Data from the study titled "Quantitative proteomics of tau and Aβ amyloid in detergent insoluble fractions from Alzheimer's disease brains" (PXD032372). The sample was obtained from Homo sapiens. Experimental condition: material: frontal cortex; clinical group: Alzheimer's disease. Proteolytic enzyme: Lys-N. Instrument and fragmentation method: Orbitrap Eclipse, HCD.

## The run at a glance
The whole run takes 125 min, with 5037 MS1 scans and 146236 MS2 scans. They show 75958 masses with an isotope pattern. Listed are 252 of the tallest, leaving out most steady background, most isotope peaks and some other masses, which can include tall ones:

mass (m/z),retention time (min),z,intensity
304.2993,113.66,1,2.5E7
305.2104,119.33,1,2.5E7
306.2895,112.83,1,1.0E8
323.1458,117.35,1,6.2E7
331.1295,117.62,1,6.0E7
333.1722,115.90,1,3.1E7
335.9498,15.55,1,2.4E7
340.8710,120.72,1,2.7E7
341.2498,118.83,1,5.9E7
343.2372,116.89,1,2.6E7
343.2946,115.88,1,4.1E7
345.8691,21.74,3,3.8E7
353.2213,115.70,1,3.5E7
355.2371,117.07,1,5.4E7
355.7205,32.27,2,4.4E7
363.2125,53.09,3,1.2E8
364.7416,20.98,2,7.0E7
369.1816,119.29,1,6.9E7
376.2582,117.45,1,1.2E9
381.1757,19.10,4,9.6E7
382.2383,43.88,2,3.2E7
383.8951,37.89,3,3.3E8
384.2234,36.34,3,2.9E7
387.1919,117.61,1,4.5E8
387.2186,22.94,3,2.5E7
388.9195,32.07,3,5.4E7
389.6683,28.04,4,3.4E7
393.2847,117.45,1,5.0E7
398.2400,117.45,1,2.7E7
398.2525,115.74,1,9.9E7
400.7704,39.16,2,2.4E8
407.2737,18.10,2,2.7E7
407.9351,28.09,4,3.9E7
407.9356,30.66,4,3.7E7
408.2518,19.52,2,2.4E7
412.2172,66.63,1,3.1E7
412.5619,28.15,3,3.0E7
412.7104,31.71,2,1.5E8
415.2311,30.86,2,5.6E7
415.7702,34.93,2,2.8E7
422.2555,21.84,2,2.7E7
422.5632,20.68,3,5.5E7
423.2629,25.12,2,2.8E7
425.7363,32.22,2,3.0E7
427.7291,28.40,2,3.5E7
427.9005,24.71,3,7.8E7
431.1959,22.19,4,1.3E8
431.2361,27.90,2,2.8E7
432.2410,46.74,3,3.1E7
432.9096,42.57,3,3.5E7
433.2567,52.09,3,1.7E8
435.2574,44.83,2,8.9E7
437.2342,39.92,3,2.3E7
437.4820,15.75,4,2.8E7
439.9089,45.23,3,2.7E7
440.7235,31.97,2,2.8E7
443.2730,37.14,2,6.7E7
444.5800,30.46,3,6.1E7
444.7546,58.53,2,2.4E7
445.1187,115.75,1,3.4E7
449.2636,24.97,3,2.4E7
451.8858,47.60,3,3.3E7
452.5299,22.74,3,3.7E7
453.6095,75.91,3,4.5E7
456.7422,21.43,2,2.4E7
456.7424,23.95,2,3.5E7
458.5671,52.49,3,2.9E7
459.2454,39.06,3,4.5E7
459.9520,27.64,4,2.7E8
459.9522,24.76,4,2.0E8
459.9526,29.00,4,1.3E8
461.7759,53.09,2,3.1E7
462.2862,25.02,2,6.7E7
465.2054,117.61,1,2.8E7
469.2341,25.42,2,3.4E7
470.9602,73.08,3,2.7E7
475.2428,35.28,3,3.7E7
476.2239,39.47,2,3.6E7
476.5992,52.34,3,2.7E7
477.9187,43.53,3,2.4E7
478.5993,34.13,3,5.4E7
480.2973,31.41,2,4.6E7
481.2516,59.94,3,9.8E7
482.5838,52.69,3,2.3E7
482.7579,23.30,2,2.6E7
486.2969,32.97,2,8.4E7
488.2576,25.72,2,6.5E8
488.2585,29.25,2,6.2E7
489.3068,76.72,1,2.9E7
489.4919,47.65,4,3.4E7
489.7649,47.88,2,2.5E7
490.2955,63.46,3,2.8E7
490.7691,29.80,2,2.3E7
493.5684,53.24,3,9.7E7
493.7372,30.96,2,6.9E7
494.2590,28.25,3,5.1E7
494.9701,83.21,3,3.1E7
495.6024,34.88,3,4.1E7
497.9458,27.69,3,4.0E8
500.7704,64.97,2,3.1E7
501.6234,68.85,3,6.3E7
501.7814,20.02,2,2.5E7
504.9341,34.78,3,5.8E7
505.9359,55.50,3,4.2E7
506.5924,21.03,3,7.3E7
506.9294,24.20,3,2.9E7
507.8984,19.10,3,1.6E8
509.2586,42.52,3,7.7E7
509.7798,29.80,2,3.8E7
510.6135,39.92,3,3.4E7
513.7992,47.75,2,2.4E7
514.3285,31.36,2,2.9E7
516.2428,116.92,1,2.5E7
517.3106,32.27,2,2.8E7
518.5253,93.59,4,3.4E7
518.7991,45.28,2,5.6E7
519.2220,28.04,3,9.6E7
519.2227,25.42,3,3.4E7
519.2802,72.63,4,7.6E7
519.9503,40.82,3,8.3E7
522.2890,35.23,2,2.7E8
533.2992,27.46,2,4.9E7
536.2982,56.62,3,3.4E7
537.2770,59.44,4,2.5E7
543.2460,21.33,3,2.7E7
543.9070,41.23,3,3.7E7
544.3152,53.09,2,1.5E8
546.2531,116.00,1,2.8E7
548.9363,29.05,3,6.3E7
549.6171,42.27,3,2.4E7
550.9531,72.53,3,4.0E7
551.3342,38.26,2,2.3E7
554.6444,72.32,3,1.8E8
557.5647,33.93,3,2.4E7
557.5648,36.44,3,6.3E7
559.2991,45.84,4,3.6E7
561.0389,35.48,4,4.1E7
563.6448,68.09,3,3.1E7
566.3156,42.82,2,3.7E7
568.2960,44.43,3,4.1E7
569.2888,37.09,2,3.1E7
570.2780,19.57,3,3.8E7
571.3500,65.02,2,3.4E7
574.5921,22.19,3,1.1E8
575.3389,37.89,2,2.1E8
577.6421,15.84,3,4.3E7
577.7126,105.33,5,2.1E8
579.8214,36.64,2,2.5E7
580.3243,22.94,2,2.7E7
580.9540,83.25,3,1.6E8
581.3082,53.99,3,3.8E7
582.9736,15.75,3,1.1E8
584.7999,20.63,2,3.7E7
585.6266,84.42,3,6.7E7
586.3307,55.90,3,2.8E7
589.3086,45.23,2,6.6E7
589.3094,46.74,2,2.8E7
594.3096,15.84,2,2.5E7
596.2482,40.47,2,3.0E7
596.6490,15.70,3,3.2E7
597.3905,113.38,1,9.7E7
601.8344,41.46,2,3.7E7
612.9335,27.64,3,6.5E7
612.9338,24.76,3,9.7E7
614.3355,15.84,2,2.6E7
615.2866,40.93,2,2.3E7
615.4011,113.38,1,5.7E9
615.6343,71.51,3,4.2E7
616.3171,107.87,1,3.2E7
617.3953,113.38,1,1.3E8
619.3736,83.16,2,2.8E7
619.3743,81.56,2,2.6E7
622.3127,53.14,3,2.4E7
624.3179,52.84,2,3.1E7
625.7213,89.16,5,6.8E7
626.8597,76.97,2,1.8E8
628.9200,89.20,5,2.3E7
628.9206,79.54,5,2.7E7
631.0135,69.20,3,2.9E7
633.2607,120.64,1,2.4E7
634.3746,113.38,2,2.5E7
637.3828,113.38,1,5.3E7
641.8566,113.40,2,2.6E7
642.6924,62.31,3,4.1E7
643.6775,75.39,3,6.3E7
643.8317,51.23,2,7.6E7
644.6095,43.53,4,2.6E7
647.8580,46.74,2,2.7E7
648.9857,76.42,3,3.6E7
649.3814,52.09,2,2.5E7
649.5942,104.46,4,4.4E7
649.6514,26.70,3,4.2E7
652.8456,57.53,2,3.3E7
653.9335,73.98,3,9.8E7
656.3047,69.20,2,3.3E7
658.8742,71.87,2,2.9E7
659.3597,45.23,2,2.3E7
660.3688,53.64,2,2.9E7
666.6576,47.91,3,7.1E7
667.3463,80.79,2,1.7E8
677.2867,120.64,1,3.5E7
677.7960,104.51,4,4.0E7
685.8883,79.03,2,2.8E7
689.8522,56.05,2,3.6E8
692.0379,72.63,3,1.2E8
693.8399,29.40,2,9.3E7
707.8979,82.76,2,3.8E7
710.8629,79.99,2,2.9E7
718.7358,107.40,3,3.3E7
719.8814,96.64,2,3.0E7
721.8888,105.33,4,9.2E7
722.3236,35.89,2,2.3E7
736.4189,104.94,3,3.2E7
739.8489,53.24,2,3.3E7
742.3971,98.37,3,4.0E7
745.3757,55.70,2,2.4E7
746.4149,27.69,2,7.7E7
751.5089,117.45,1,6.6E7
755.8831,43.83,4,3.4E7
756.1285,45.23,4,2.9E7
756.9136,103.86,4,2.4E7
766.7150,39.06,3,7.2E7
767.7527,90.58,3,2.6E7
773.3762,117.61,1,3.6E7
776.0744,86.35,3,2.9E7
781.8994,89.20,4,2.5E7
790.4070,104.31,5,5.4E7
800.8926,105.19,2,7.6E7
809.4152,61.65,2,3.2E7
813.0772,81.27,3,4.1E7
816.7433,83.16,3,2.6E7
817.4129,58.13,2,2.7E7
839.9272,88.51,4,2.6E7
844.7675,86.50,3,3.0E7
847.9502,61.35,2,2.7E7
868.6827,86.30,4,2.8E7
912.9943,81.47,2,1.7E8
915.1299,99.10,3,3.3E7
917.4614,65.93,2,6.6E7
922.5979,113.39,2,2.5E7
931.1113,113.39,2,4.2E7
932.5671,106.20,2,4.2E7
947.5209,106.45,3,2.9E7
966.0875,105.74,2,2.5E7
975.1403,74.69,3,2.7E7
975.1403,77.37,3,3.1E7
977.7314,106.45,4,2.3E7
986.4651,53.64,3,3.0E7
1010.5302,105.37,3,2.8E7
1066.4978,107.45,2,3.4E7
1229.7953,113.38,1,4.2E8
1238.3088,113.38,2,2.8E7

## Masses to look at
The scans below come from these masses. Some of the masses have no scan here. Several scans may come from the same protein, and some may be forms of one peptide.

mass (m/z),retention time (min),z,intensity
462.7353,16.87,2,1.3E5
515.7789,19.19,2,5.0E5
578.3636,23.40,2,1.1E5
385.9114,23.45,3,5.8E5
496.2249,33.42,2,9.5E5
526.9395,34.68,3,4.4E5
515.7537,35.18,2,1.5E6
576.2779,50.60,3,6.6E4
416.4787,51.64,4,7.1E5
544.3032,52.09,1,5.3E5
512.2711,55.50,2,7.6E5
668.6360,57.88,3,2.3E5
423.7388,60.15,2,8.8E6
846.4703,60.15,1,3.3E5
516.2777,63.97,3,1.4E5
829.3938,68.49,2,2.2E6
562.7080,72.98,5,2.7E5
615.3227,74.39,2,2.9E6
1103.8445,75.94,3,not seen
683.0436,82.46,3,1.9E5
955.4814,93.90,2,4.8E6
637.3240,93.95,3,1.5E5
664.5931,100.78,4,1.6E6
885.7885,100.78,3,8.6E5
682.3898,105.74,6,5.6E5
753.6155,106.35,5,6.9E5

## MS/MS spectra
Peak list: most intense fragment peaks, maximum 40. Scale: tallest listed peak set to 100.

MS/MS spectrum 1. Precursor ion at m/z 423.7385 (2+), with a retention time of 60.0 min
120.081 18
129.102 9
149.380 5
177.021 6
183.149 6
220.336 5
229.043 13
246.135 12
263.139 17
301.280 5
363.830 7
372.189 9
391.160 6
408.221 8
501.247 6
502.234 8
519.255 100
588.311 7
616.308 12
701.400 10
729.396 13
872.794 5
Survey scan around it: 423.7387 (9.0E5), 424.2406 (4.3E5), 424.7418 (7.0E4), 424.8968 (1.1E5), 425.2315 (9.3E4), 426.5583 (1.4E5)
Putative peptide: KQDFPLV - 98%
From: V-type proton ATPase subunit E 1 (ATP6V1E1, P36543)
Annotated peaks:
| m/z | ion |
|---|---|
| 372.189 | b3 |
| 519.255 | b4 |
| 616.308 | b5 |
| 729.396 | b6 |
| 501.247 | b4-H2O |
| 502.234 | b4-NH3 |
| 588.311 | a5 |
| 701.400 | a6 |
| 391.160 | int. QDF |
| 120.081 | immonium F |

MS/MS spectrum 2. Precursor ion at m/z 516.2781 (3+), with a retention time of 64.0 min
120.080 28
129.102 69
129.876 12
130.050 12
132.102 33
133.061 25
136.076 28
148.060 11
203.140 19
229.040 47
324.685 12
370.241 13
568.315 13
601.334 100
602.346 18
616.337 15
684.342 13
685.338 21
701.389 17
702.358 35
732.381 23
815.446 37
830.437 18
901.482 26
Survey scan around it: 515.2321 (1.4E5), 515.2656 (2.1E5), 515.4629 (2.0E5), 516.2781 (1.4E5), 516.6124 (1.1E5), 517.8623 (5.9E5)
Putative peptide: KIQMSNLMNQARL - 90%
From: V-type proton ATPase subunit E 1 (ATP6V1E1, P36543)
Annotated peaks:
| m/z | ion |
|---|---|
| 132.102 | y1 |
| 601.334 | y5 |
| 732.381 | y6 |
| 370.241 | b3 |
| 702.358 | b6 |
| 815.446 | b7 |
| 684.342 | b6-H2O |
| 685.338 | b6-NH3 |

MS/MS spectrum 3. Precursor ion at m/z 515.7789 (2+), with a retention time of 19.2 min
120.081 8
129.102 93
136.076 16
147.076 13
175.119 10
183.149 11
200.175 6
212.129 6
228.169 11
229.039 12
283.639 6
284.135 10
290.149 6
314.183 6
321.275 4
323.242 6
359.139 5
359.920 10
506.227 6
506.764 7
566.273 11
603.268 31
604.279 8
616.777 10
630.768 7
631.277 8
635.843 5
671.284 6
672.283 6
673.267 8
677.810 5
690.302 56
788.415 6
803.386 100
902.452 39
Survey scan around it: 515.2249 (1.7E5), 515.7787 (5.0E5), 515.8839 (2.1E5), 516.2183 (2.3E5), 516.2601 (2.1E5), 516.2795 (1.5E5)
Putative peptide: KVISPSEDR - 99%
From: Protein kinase C alpha type (PRKCA, P17252)
Annotated peaks:
| m/z | ion |
|---|---|
| 175.119 | y1 |
| 290.149 | y2 |
| 506.227 | y4 |
| 603.268 | y5 |
| 690.302 | y6 |
| 803.386 | y7 |
| 902.452 | y8 |
| 228.169 | b2 |
| 672.283 | y6-H2O |
| 673.267 | y6-NH3 |
| 323.242 | b3-H2O |
| 200.175 | a2 |

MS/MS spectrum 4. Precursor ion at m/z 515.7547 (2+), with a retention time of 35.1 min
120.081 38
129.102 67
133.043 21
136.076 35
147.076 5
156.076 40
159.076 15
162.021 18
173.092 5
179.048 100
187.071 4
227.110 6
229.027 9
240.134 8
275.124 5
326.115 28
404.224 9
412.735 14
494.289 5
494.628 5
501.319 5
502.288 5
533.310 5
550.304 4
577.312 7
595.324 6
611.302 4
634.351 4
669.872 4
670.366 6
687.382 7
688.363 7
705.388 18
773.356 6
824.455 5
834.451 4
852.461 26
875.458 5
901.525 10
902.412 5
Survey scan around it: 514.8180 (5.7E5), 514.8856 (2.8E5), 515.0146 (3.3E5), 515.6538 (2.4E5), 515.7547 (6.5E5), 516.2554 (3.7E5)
Putative peptide: KEKFTAFC(cam) - 99%
From: Prostaglandin-H2 D-isomerase (PTGDS, P41222)
Annotated peaks:
| m/z | ion |
|---|---|
| 179.048 | y1 |
| 326.115 | y2 |
| 773.356 | y6 |
| 902.412 | y7 |
| 533.310 | b4 |
| 634.351 | b5 |
| 705.388 | b6 |
| 852.461 | b7 |
| 240.134 | b2-H2O |
| 687.382 | b6-H2O |
| 688.363 | b6-NH3 |
| 834.451 | b7-H2O |
| 173.092 | int. TA |
| 120.081 | immonium F |
| 133.043 | immonium C(cam) |

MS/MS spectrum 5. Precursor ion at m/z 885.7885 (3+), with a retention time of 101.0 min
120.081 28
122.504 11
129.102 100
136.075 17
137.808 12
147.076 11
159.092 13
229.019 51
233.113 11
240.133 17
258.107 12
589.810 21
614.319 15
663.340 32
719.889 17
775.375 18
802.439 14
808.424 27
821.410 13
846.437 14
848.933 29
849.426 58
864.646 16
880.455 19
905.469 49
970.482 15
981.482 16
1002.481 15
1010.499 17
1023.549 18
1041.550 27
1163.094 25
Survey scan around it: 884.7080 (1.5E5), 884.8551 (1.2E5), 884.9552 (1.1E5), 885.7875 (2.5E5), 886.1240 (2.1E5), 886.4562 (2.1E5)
Putative peptide: KELINNELSHFLEEIKEQEVVD - 90%
From: Protein S100-B (S100B, P04271)
Annotated peaks:
| m/z | ion |
|---|---|
| 233.113 | y2 |
| 1041.550 | b9 |
| 589.810 | b10 2+ |
| 663.340 | b11 2+ |
| 719.889 | b12 2+ |
| 848.933 | b14 2+ |
| 905.469 | b15 2+ |
| 240.133 | b2-H2O |
| 1023.549 | b9-H2O |
| 120.081 | immonium F |

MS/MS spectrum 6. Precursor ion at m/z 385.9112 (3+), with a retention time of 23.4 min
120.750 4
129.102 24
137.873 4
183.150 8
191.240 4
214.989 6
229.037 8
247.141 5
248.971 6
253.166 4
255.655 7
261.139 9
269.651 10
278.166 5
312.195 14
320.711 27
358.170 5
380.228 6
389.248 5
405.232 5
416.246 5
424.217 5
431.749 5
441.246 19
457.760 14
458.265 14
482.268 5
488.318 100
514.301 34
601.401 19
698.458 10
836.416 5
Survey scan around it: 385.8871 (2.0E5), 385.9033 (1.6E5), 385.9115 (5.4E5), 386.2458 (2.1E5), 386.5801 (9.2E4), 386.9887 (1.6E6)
Putative peptide: KKSNPIIRTV - 90%
From: NADH-cytochrome b5 reductase 3 (CYB5R3, P00387)
Annotated peaks:
| m/z | ion |
|---|---|
| 488.318 | y4 |
| 601.401 | y5 |
| 698.458 | y6 |
| 129.102 | b2 2+ |
| 458.265 | b4 |
| 278.166 | b5 2+ |
| 441.246 | b4-NH3 |
| 269.651 | b5-NH3 2+ |

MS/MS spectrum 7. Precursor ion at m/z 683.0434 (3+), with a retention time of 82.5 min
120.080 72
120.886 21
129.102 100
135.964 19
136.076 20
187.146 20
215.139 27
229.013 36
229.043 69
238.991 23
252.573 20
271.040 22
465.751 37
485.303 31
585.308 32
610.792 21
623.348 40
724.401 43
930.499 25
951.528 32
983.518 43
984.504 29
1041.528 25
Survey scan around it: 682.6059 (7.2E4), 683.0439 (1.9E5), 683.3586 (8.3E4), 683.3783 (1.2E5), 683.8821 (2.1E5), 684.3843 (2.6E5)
Putative peptide: KSVVAPATDGGLNLTSTFLR - 90%
From: Prostaglandin-H2 D-isomerase (PTGDS, P41222)
Annotated peaks:
| m/z | ion |
|---|---|
| 623.348 | y5 |
| 724.401 | y6 |
| 951.528 | y8 |
| 983.518 | b11 |
| 120.080 | immonium F |

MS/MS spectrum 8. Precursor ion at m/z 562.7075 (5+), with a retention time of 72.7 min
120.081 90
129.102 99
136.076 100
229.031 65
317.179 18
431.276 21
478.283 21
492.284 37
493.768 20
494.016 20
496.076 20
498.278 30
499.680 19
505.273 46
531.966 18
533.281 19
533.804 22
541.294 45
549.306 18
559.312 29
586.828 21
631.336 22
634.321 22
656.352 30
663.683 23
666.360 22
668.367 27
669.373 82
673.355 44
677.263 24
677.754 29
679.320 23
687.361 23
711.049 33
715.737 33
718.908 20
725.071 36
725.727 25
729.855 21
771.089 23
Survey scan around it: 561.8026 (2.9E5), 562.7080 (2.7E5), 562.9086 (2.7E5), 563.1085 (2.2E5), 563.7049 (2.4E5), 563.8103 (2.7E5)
Putative peptide: no peptide assigned

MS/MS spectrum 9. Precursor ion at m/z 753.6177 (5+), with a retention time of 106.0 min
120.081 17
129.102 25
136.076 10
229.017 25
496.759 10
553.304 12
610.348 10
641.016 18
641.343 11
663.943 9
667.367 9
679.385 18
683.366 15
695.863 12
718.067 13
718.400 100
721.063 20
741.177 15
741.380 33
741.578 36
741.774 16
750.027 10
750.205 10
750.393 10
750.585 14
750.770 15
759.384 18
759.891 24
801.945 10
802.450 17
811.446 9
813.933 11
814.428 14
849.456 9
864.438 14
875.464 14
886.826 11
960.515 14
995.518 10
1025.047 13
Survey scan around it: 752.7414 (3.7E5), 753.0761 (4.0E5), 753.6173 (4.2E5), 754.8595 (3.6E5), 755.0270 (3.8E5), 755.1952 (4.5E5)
Putative peptide: KDTTRYQVLLDGLVLQGLYQLLEPRM(ox)IVRC(cam)R via the M+1 peak - 85%
From: V-type proton ATPase subunit E 1 (ATP6V1E1, P36543)
Annotated peaks:
| m/z | ion |
|---|---|
| 875.464 | y13 2+ |
| 960.515 | y15 2+ |
| 683.366 | y16 3+ |
| 721.063 | y17 3+ |
| 886.826 | y22 3+ |
| 496.759 | b8 2+ |
| 553.304 | b9 2+ |
| 667.367 | b11 2+ |
| 695.863 | b12 2+ |
| 801.945 | b14 2+ |
| 136.076 | immonium Y |
| 802.450 | b14 2+ isotope |

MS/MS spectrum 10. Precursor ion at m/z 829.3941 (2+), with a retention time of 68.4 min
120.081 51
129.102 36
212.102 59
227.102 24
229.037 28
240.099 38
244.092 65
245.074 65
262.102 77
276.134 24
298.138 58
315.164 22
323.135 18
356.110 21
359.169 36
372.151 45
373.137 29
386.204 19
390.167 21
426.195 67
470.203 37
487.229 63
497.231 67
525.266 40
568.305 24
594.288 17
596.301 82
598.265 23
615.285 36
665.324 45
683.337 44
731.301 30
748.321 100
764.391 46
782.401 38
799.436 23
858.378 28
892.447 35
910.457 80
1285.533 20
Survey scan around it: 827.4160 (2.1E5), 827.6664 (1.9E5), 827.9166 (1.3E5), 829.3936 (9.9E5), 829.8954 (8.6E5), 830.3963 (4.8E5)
Putative peptide: APEAQVSVQPNFQQD - 99%
From: Prostaglandin-H2 D-isomerase (PTGDS, P41222)
Annotated peaks:
| m/z | ion |
|---|---|
| 262.102 | y2 |
| 748.321 | y6 |
| 298.138 | b3 |
| 497.231 | b5 |
| 596.301 | b6 |
| 683.337 | b7 |
| 782.401 | b8 |
| 910.457 | b9 |
| 244.092 | y2-H2O |
| 245.074 | y2-NH3 |
| 372.151 | y3-H2O |
| 373.137 | y3-NH3 |
| 731.301 | y6-NH3 |
| 858.378 | y7-H2O |
| 665.324 | b7-H2O |
| 764.391 | b8-H2O |
| 892.447 | b9-H2O |
| 568.305 | a6 |
| 212.102 | int. PN |
| 227.102 | int. PE |
| 276.134 | int. FQ |
| 315.164 | int. QVS |
| 359.169 | int. PNF |
| 386.204 | int. AQVS |
| 426.195 | int. PEAQ |
| 487.229 | int. QPNF |
| 525.266 | int. PEAQV |
| 615.285 | int. PNFQQ |
| 120.081 | immonium F |

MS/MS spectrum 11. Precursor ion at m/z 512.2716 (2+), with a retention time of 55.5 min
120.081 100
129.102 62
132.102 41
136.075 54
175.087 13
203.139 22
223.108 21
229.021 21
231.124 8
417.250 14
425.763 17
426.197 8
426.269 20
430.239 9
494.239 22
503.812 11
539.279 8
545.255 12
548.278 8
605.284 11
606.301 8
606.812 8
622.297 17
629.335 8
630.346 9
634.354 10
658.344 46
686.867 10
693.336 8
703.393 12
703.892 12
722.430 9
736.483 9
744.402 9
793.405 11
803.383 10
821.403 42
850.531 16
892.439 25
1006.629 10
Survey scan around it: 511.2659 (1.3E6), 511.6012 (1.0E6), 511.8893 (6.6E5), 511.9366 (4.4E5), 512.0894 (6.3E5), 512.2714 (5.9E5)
Putative peptide: KGTEELYAI - 99%
From: Protein kinase C alpha type (PRKCA, P17252)
Annotated peaks:
| m/z | ion |
|---|---|
| 132.102 | y1 |
| 203.139 | y2 |
| 545.255 | b5 |
| 658.344 | b6 |
| 821.403 | b7 |
| 892.439 | b8 |
| 630.346 | a6 |
| 793.405 | a7 |
| 136.075 | immonium Y |
Probably co-isolated: KGIRPAINVGLSVSRVGSAAQTRAM(ox) (5+, m/z 511.89): y4 494.239, y5 622.297, y6 693.336, b7 736.483

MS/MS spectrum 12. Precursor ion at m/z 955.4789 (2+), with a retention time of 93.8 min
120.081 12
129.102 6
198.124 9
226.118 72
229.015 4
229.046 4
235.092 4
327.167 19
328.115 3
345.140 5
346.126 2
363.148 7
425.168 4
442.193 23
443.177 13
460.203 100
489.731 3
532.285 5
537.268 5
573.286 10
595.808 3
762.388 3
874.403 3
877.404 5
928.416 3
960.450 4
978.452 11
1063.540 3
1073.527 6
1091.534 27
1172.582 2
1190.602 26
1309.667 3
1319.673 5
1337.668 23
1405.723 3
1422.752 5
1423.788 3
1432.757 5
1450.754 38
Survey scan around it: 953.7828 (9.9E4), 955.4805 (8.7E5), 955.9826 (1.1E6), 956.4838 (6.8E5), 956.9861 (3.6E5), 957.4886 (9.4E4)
Putative peptide: KAQGFTEDTIVFLPQTD - 99%
From: Prostaglandin-H2 D-isomerase (PTGDS, P41222)
Annotated peaks:
| m/z | ion |
|---|---|
| 235.092 | y2 |
| 363.148 | y3 |
| 460.203 | y4 |
| 573.286 | y5 |
| 532.285 | b5 |
| 877.404 | b8 |
| 978.452 | b9 |
| 489.731 | b9 2+ |
| 1091.534 | b10 |
| 1190.602 | b11 |
| 595.808 | b11 2+ |
| 1337.668 | b12 |
| 1450.754 | b13 |
| 345.140 | y3-H2O |
| 346.126 | y3-NH3 |
| 442.193 | y4-H2O |
| 443.177 | y4-NH3 |
| 960.450 | b9-H2O |
| 1073.527 | b10-H2O |
| 537.268 | b10-H2O 2+ |
| 1172.582 | b11-H2O |
| 1319.673 | b12-H2O |
| 1432.757 | b13-H2O |
| 1063.540 | a10 |
| 1309.667 | a12 |
| 1422.752 | a13 |
| 198.124 | int. PQ-CO |
| 226.118 | int. PQ |
| 327.167 | int. PQT |
| 120.081 | immonium F |

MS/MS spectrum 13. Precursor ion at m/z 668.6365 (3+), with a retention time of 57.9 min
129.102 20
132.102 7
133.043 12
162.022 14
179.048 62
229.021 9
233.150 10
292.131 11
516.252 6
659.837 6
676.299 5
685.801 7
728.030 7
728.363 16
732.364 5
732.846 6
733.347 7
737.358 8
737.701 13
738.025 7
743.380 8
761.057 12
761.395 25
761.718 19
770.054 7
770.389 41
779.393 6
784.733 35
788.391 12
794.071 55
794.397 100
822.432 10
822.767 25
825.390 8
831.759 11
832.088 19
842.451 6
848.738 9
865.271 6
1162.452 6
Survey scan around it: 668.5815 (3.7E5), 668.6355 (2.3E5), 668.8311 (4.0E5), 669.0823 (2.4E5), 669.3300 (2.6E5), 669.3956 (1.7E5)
Putative peptide: KQC(cam)VINVPSLC(cam)GM(ox)DHTE - 90%
From: Protein kinase C alpha type (PRKCA, P17252)
Annotated peaks:
| m/z | ion |
|---|---|
| 865.271 | y7 |
| 1162.452 | y10 |
| 516.252 | b4 |
| 743.380 | b6 |
| 842.451 | b7 |
| 133.043 | immonium C(cam) |

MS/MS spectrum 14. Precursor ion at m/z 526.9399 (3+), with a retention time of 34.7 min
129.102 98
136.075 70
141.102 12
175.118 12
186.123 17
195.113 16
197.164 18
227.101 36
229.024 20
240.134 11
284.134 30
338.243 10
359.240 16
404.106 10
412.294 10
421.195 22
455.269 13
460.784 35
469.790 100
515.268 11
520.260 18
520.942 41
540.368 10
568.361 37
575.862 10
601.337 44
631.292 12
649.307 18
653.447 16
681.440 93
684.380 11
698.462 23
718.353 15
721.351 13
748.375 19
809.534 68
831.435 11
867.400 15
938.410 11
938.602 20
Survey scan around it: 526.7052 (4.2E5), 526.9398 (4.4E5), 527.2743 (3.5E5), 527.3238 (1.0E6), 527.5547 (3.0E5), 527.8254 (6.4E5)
Putative peptide: KIQM(ox)SNLM(ox)NQARL - 90%
From: V-type proton ATPase subunit E 1 (ATP6V1E1, P36543)
Annotated peaks:
| m/z | ion |
|---|---|
| 359.240 | y3 |
| 601.337 | y5 |
| 748.375 | y6 |
| 718.353 | b6 |
| 831.435 | b7 |
| 684.380 | y6-CH4SO |
| 520.942 | precursor-H2O 3+ |

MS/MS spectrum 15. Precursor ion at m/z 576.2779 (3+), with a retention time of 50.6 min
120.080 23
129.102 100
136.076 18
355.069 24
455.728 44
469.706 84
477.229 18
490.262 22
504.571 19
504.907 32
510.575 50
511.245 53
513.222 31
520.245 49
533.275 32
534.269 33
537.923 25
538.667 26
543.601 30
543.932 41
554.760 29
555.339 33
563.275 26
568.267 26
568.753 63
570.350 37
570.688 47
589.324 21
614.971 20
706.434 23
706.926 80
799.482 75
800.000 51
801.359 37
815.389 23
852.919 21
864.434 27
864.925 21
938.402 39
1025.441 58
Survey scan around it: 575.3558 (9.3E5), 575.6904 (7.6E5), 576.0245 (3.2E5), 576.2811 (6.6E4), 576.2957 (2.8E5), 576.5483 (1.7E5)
Putative peptide: no peptide assigned

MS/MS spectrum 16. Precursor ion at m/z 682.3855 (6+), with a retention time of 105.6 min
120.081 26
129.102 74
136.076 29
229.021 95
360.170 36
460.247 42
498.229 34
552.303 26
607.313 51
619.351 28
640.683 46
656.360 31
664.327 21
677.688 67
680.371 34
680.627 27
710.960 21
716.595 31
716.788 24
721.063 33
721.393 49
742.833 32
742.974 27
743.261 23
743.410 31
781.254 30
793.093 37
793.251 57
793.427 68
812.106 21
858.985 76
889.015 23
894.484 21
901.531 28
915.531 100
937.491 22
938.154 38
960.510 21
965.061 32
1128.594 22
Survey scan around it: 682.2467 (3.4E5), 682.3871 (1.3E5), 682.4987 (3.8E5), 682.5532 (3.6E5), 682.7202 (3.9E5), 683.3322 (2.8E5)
Putative peptide: KVVKDTTRYQVLLDGLVLQGLYQLLEPRM(ox)IVRC(cam)R - 60%
From: V-type proton ATPase subunit E 1 (ATP6V1E1, P36543), if the peptide is right
Annotated peaks:
| m/z | ion |
|---|---|
| 552.303 | y8 2+ |
| 960.510 | y15 2+ |
| 640.683 | y15 3+ |
| 721.063 | y17 3+ |
| 858.985 | b15 2+ |
| 915.531 | b16 2+ |
| 965.061 | b17 2+ |
| 721.393 | y11-NH3 2+ |
| 136.076 | immonium Y |

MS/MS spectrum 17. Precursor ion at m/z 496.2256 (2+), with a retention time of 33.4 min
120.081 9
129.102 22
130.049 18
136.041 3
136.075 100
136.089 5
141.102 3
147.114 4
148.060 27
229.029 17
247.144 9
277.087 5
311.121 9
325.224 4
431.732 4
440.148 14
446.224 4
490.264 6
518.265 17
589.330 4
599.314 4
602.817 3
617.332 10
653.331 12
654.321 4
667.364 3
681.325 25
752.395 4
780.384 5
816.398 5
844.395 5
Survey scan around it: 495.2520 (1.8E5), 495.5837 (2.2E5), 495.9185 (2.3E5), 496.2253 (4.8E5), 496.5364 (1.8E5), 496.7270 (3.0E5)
Putative peptide: KIM(ox)EYYE - 75%
From: V-type proton ATPase subunit E 1 (ATP6V1E1, P36543) (or a close relative), if the peptide is right
Annotated peaks:
| m/z | ion |
|---|---|
| 148.060 | y1 |
| 311.121 | y2 |
| 518.265 | b4 |
| 681.325 | b5 |
| 844.395 | b6 |
| 130.049 | y1-H2O |
| 325.224 | b3-CH4SO |
| 617.332 | b5-CH4SO |
| 653.331 | a5 |
| 816.398 | a6 |
| 277.087 | int. M(ox)E |
| 440.148 | int. M(ox)EY |
| 136.075 | immonium Y |

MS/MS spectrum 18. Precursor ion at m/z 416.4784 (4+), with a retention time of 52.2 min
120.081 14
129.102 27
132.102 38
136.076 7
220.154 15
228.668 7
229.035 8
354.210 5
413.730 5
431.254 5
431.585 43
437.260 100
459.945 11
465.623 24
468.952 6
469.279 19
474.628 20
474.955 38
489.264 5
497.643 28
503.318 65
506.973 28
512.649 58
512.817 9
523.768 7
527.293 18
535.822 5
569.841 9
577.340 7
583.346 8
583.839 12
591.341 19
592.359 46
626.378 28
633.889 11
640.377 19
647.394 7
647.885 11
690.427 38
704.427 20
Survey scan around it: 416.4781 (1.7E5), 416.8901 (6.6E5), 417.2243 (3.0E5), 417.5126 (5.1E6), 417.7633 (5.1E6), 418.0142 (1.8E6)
Putative peptide: unassigned

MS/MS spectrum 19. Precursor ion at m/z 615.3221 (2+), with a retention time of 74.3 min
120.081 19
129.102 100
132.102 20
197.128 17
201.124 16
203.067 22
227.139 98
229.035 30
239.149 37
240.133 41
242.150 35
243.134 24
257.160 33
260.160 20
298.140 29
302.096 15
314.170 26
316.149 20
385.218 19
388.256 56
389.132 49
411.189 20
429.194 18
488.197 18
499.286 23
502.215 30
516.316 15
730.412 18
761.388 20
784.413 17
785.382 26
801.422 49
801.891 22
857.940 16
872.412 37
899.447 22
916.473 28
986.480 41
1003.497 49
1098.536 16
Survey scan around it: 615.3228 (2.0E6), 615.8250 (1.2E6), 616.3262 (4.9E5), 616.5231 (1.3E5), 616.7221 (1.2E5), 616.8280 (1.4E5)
Putative peptide: (ac)-ALSDADVQKQI - 99%
From: V-type proton ATPase subunit E 1 (ATP6V1E1, P36543)
Annotated peaks:
| m/z | ion |
|---|---|
| 132.102 | y1 |
| 260.160 | y2 |
| 388.256 | y3 |
| 516.316 | y4 |
| 730.412 | y6 |
| 916.473 | y8 |
| 1003.497 | y9 |
| 227.139 | b2 |
| 314.170 | b3 |
| 429.194 | b4 |
| 1098.536 | b10 |
| 242.150 | y2-H2O |
| 243.134 | y2-NH3 |
| 499.286 | y4-NH3 |
| 784.413 | y7-NH3 |
| 899.447 | y8-NH3 |
| 986.480 | y9-NH3 |
| 411.189 | b4-H2O |
| 201.124 | int. LS |
| 203.067 | int. SD |
| 257.160 | int. QK |
| 298.140 | int. LSD-H2O |
| 302.096 | int. DAD |
| 316.149 | int. LSD |
| 385.218 | int. QKQ |
| 389.132 | int. SDAD |

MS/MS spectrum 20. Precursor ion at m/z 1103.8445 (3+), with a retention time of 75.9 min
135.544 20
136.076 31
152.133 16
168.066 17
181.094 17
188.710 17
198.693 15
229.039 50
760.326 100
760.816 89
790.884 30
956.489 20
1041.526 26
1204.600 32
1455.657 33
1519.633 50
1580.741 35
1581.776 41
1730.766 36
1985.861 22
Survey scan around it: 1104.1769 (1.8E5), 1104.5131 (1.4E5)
Putative peptide: KLLNQEEGEYYNVPIPEGDEEGNM(ox)ELRQ - 60%
From: Protein kinase C alpha type (PRKCA, P17252), if the peptide is right
Annotated peaks:
| m/z | ion |
|---|---|
| 1519.633 | y13 |
| 760.326 | y13 2+ |
| 1041.526 | b9 |
| 1204.600 | b10 |
| 1580.741 | b13 |
| 790.884 | b13 2+ |
| 136.076 | immonium Y |

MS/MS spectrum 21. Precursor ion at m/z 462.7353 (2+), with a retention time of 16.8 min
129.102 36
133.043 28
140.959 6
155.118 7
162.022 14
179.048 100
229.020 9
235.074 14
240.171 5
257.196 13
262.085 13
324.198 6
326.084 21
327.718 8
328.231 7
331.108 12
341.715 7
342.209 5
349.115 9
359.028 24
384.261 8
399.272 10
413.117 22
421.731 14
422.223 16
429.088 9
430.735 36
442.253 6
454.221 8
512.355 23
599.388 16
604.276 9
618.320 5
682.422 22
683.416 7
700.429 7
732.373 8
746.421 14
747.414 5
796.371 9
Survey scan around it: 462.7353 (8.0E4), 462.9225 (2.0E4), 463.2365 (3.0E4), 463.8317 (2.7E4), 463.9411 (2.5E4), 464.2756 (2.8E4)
Putative peptide: KKAALSM(ox)C(cam) - 99%
From: Prostaglandin-H2 D-isomerase (PTGDS, P41222)
Annotated peaks:
| m/z | ion |
|---|---|
| 179.048 | y1 |
| 326.084 | y2 |
| 413.117 | y3 |
| 796.371 | y7 |
| 257.196 | b2 |
| 328.231 | b3 |
| 399.272 | b4 |
| 512.355 | b5 |
| 599.388 | b6 |
| 746.421 | b7 |
| 262.085 | y2-CH4SO |
| 349.115 | y3-CH4SO |
| 604.276 | y6-CH4SO |
| 732.373 | y7-CH4SO |
| 240.171 | b2-NH3 |
| 682.422 | b7-CH4SO |
| 430.735 | precursor-CH4SO 2+ |
| 454.221 | precursor-NH3 2+ |
| 235.074 | int. SM(ox) |
| 384.261 | int. KAAL |
| 133.043 | immonium C(cam) |

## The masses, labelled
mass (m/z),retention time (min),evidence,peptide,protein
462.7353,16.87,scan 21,KKAALSM(ox)C(cam),PTGDS
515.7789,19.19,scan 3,KVISPSEDR,PRKCA
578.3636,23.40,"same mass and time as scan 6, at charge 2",KKSNPIIRTV,CYB5R3
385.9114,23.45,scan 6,KKSNPIIRTV,CYB5R3
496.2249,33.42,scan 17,KIM(ox)EYYE (uncertain),"ATP6V1E1 (or a close relative), if the peptide is right"
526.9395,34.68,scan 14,KIQM(ox)SNLM(ox)NQARL,ATP6V1E1
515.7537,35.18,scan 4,KEKFTAFC(cam),PTGDS
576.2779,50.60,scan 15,unknown,-
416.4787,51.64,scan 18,unknown,-
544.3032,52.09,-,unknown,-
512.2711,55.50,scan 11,KGTEELYAI,PRKCA
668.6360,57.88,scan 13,KQC(cam)VINVPSLC(cam)GM(ox)DHTE,PRKCA
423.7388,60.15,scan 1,KQDFPLV,ATP6V1E1
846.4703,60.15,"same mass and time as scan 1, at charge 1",KQDFPLV,ATP6V1E1
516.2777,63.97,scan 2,KIQMSNLMNQARL,ATP6V1E1
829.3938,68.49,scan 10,APEAQVSVQPNFQQD,PTGDS
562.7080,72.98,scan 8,unknown,-
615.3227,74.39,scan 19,(ac)-ALSDADVQKQI,ATP6V1E1
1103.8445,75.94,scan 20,KLLNQEEGEYYNVPIPEGDEEGNM(ox)ELRQ (uncertain),"PRKCA, if the peptide is right"
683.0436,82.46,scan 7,KSVVAPATDGGLNLTSTFLR,PTGDS
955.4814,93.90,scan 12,KAQGFTEDTIVFLPQTD,PTGDS
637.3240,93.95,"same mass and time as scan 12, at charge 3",KAQGFTEDTIVFLPQTD,PTGDS
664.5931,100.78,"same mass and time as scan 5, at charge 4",KELINNELSHFLEEIKEQEVVD,S100B
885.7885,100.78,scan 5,KELINNELSHFLEEIKEQEVVD,S100B
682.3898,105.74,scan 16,KVVKDTTRYQVLLDGLVLQGLYQLLEPRM(ox)IVRC(cam)R (uncertain),"ATP6V1E1, if the peptide is right"
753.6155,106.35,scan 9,KDTTRYQVLLDGLVLQGLYQLLEPRM(ox)IVRC(cam)R via the M+1 peak,ATP6V1E1

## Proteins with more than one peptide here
- Scans 1, 2, 9, 14 and 19: 4 peptides of V-type proton ATPase subunit E 1 (ATP6V1E1, P36543). These scans cover residues 2-12, 69-81 and 107-144 of its 226 residues. Scans 16 and 17 may belong here too.
- Scans 3, 11 and 13: 3 peptides of Protein kinase C alpha type (PRKCA, P17252). These scans cover residues 141-157, 316-324 and 359-367 of its 672 residues. Scan 20 may belong here too.
- Scans 4, 7, 10, 12 and 21: 5 peptides of Prostaglandin-H2 D-isomerase (PTGDS, P41222). These scans cover residues 23-37, 58-85 and 160-184 of its 190 residues.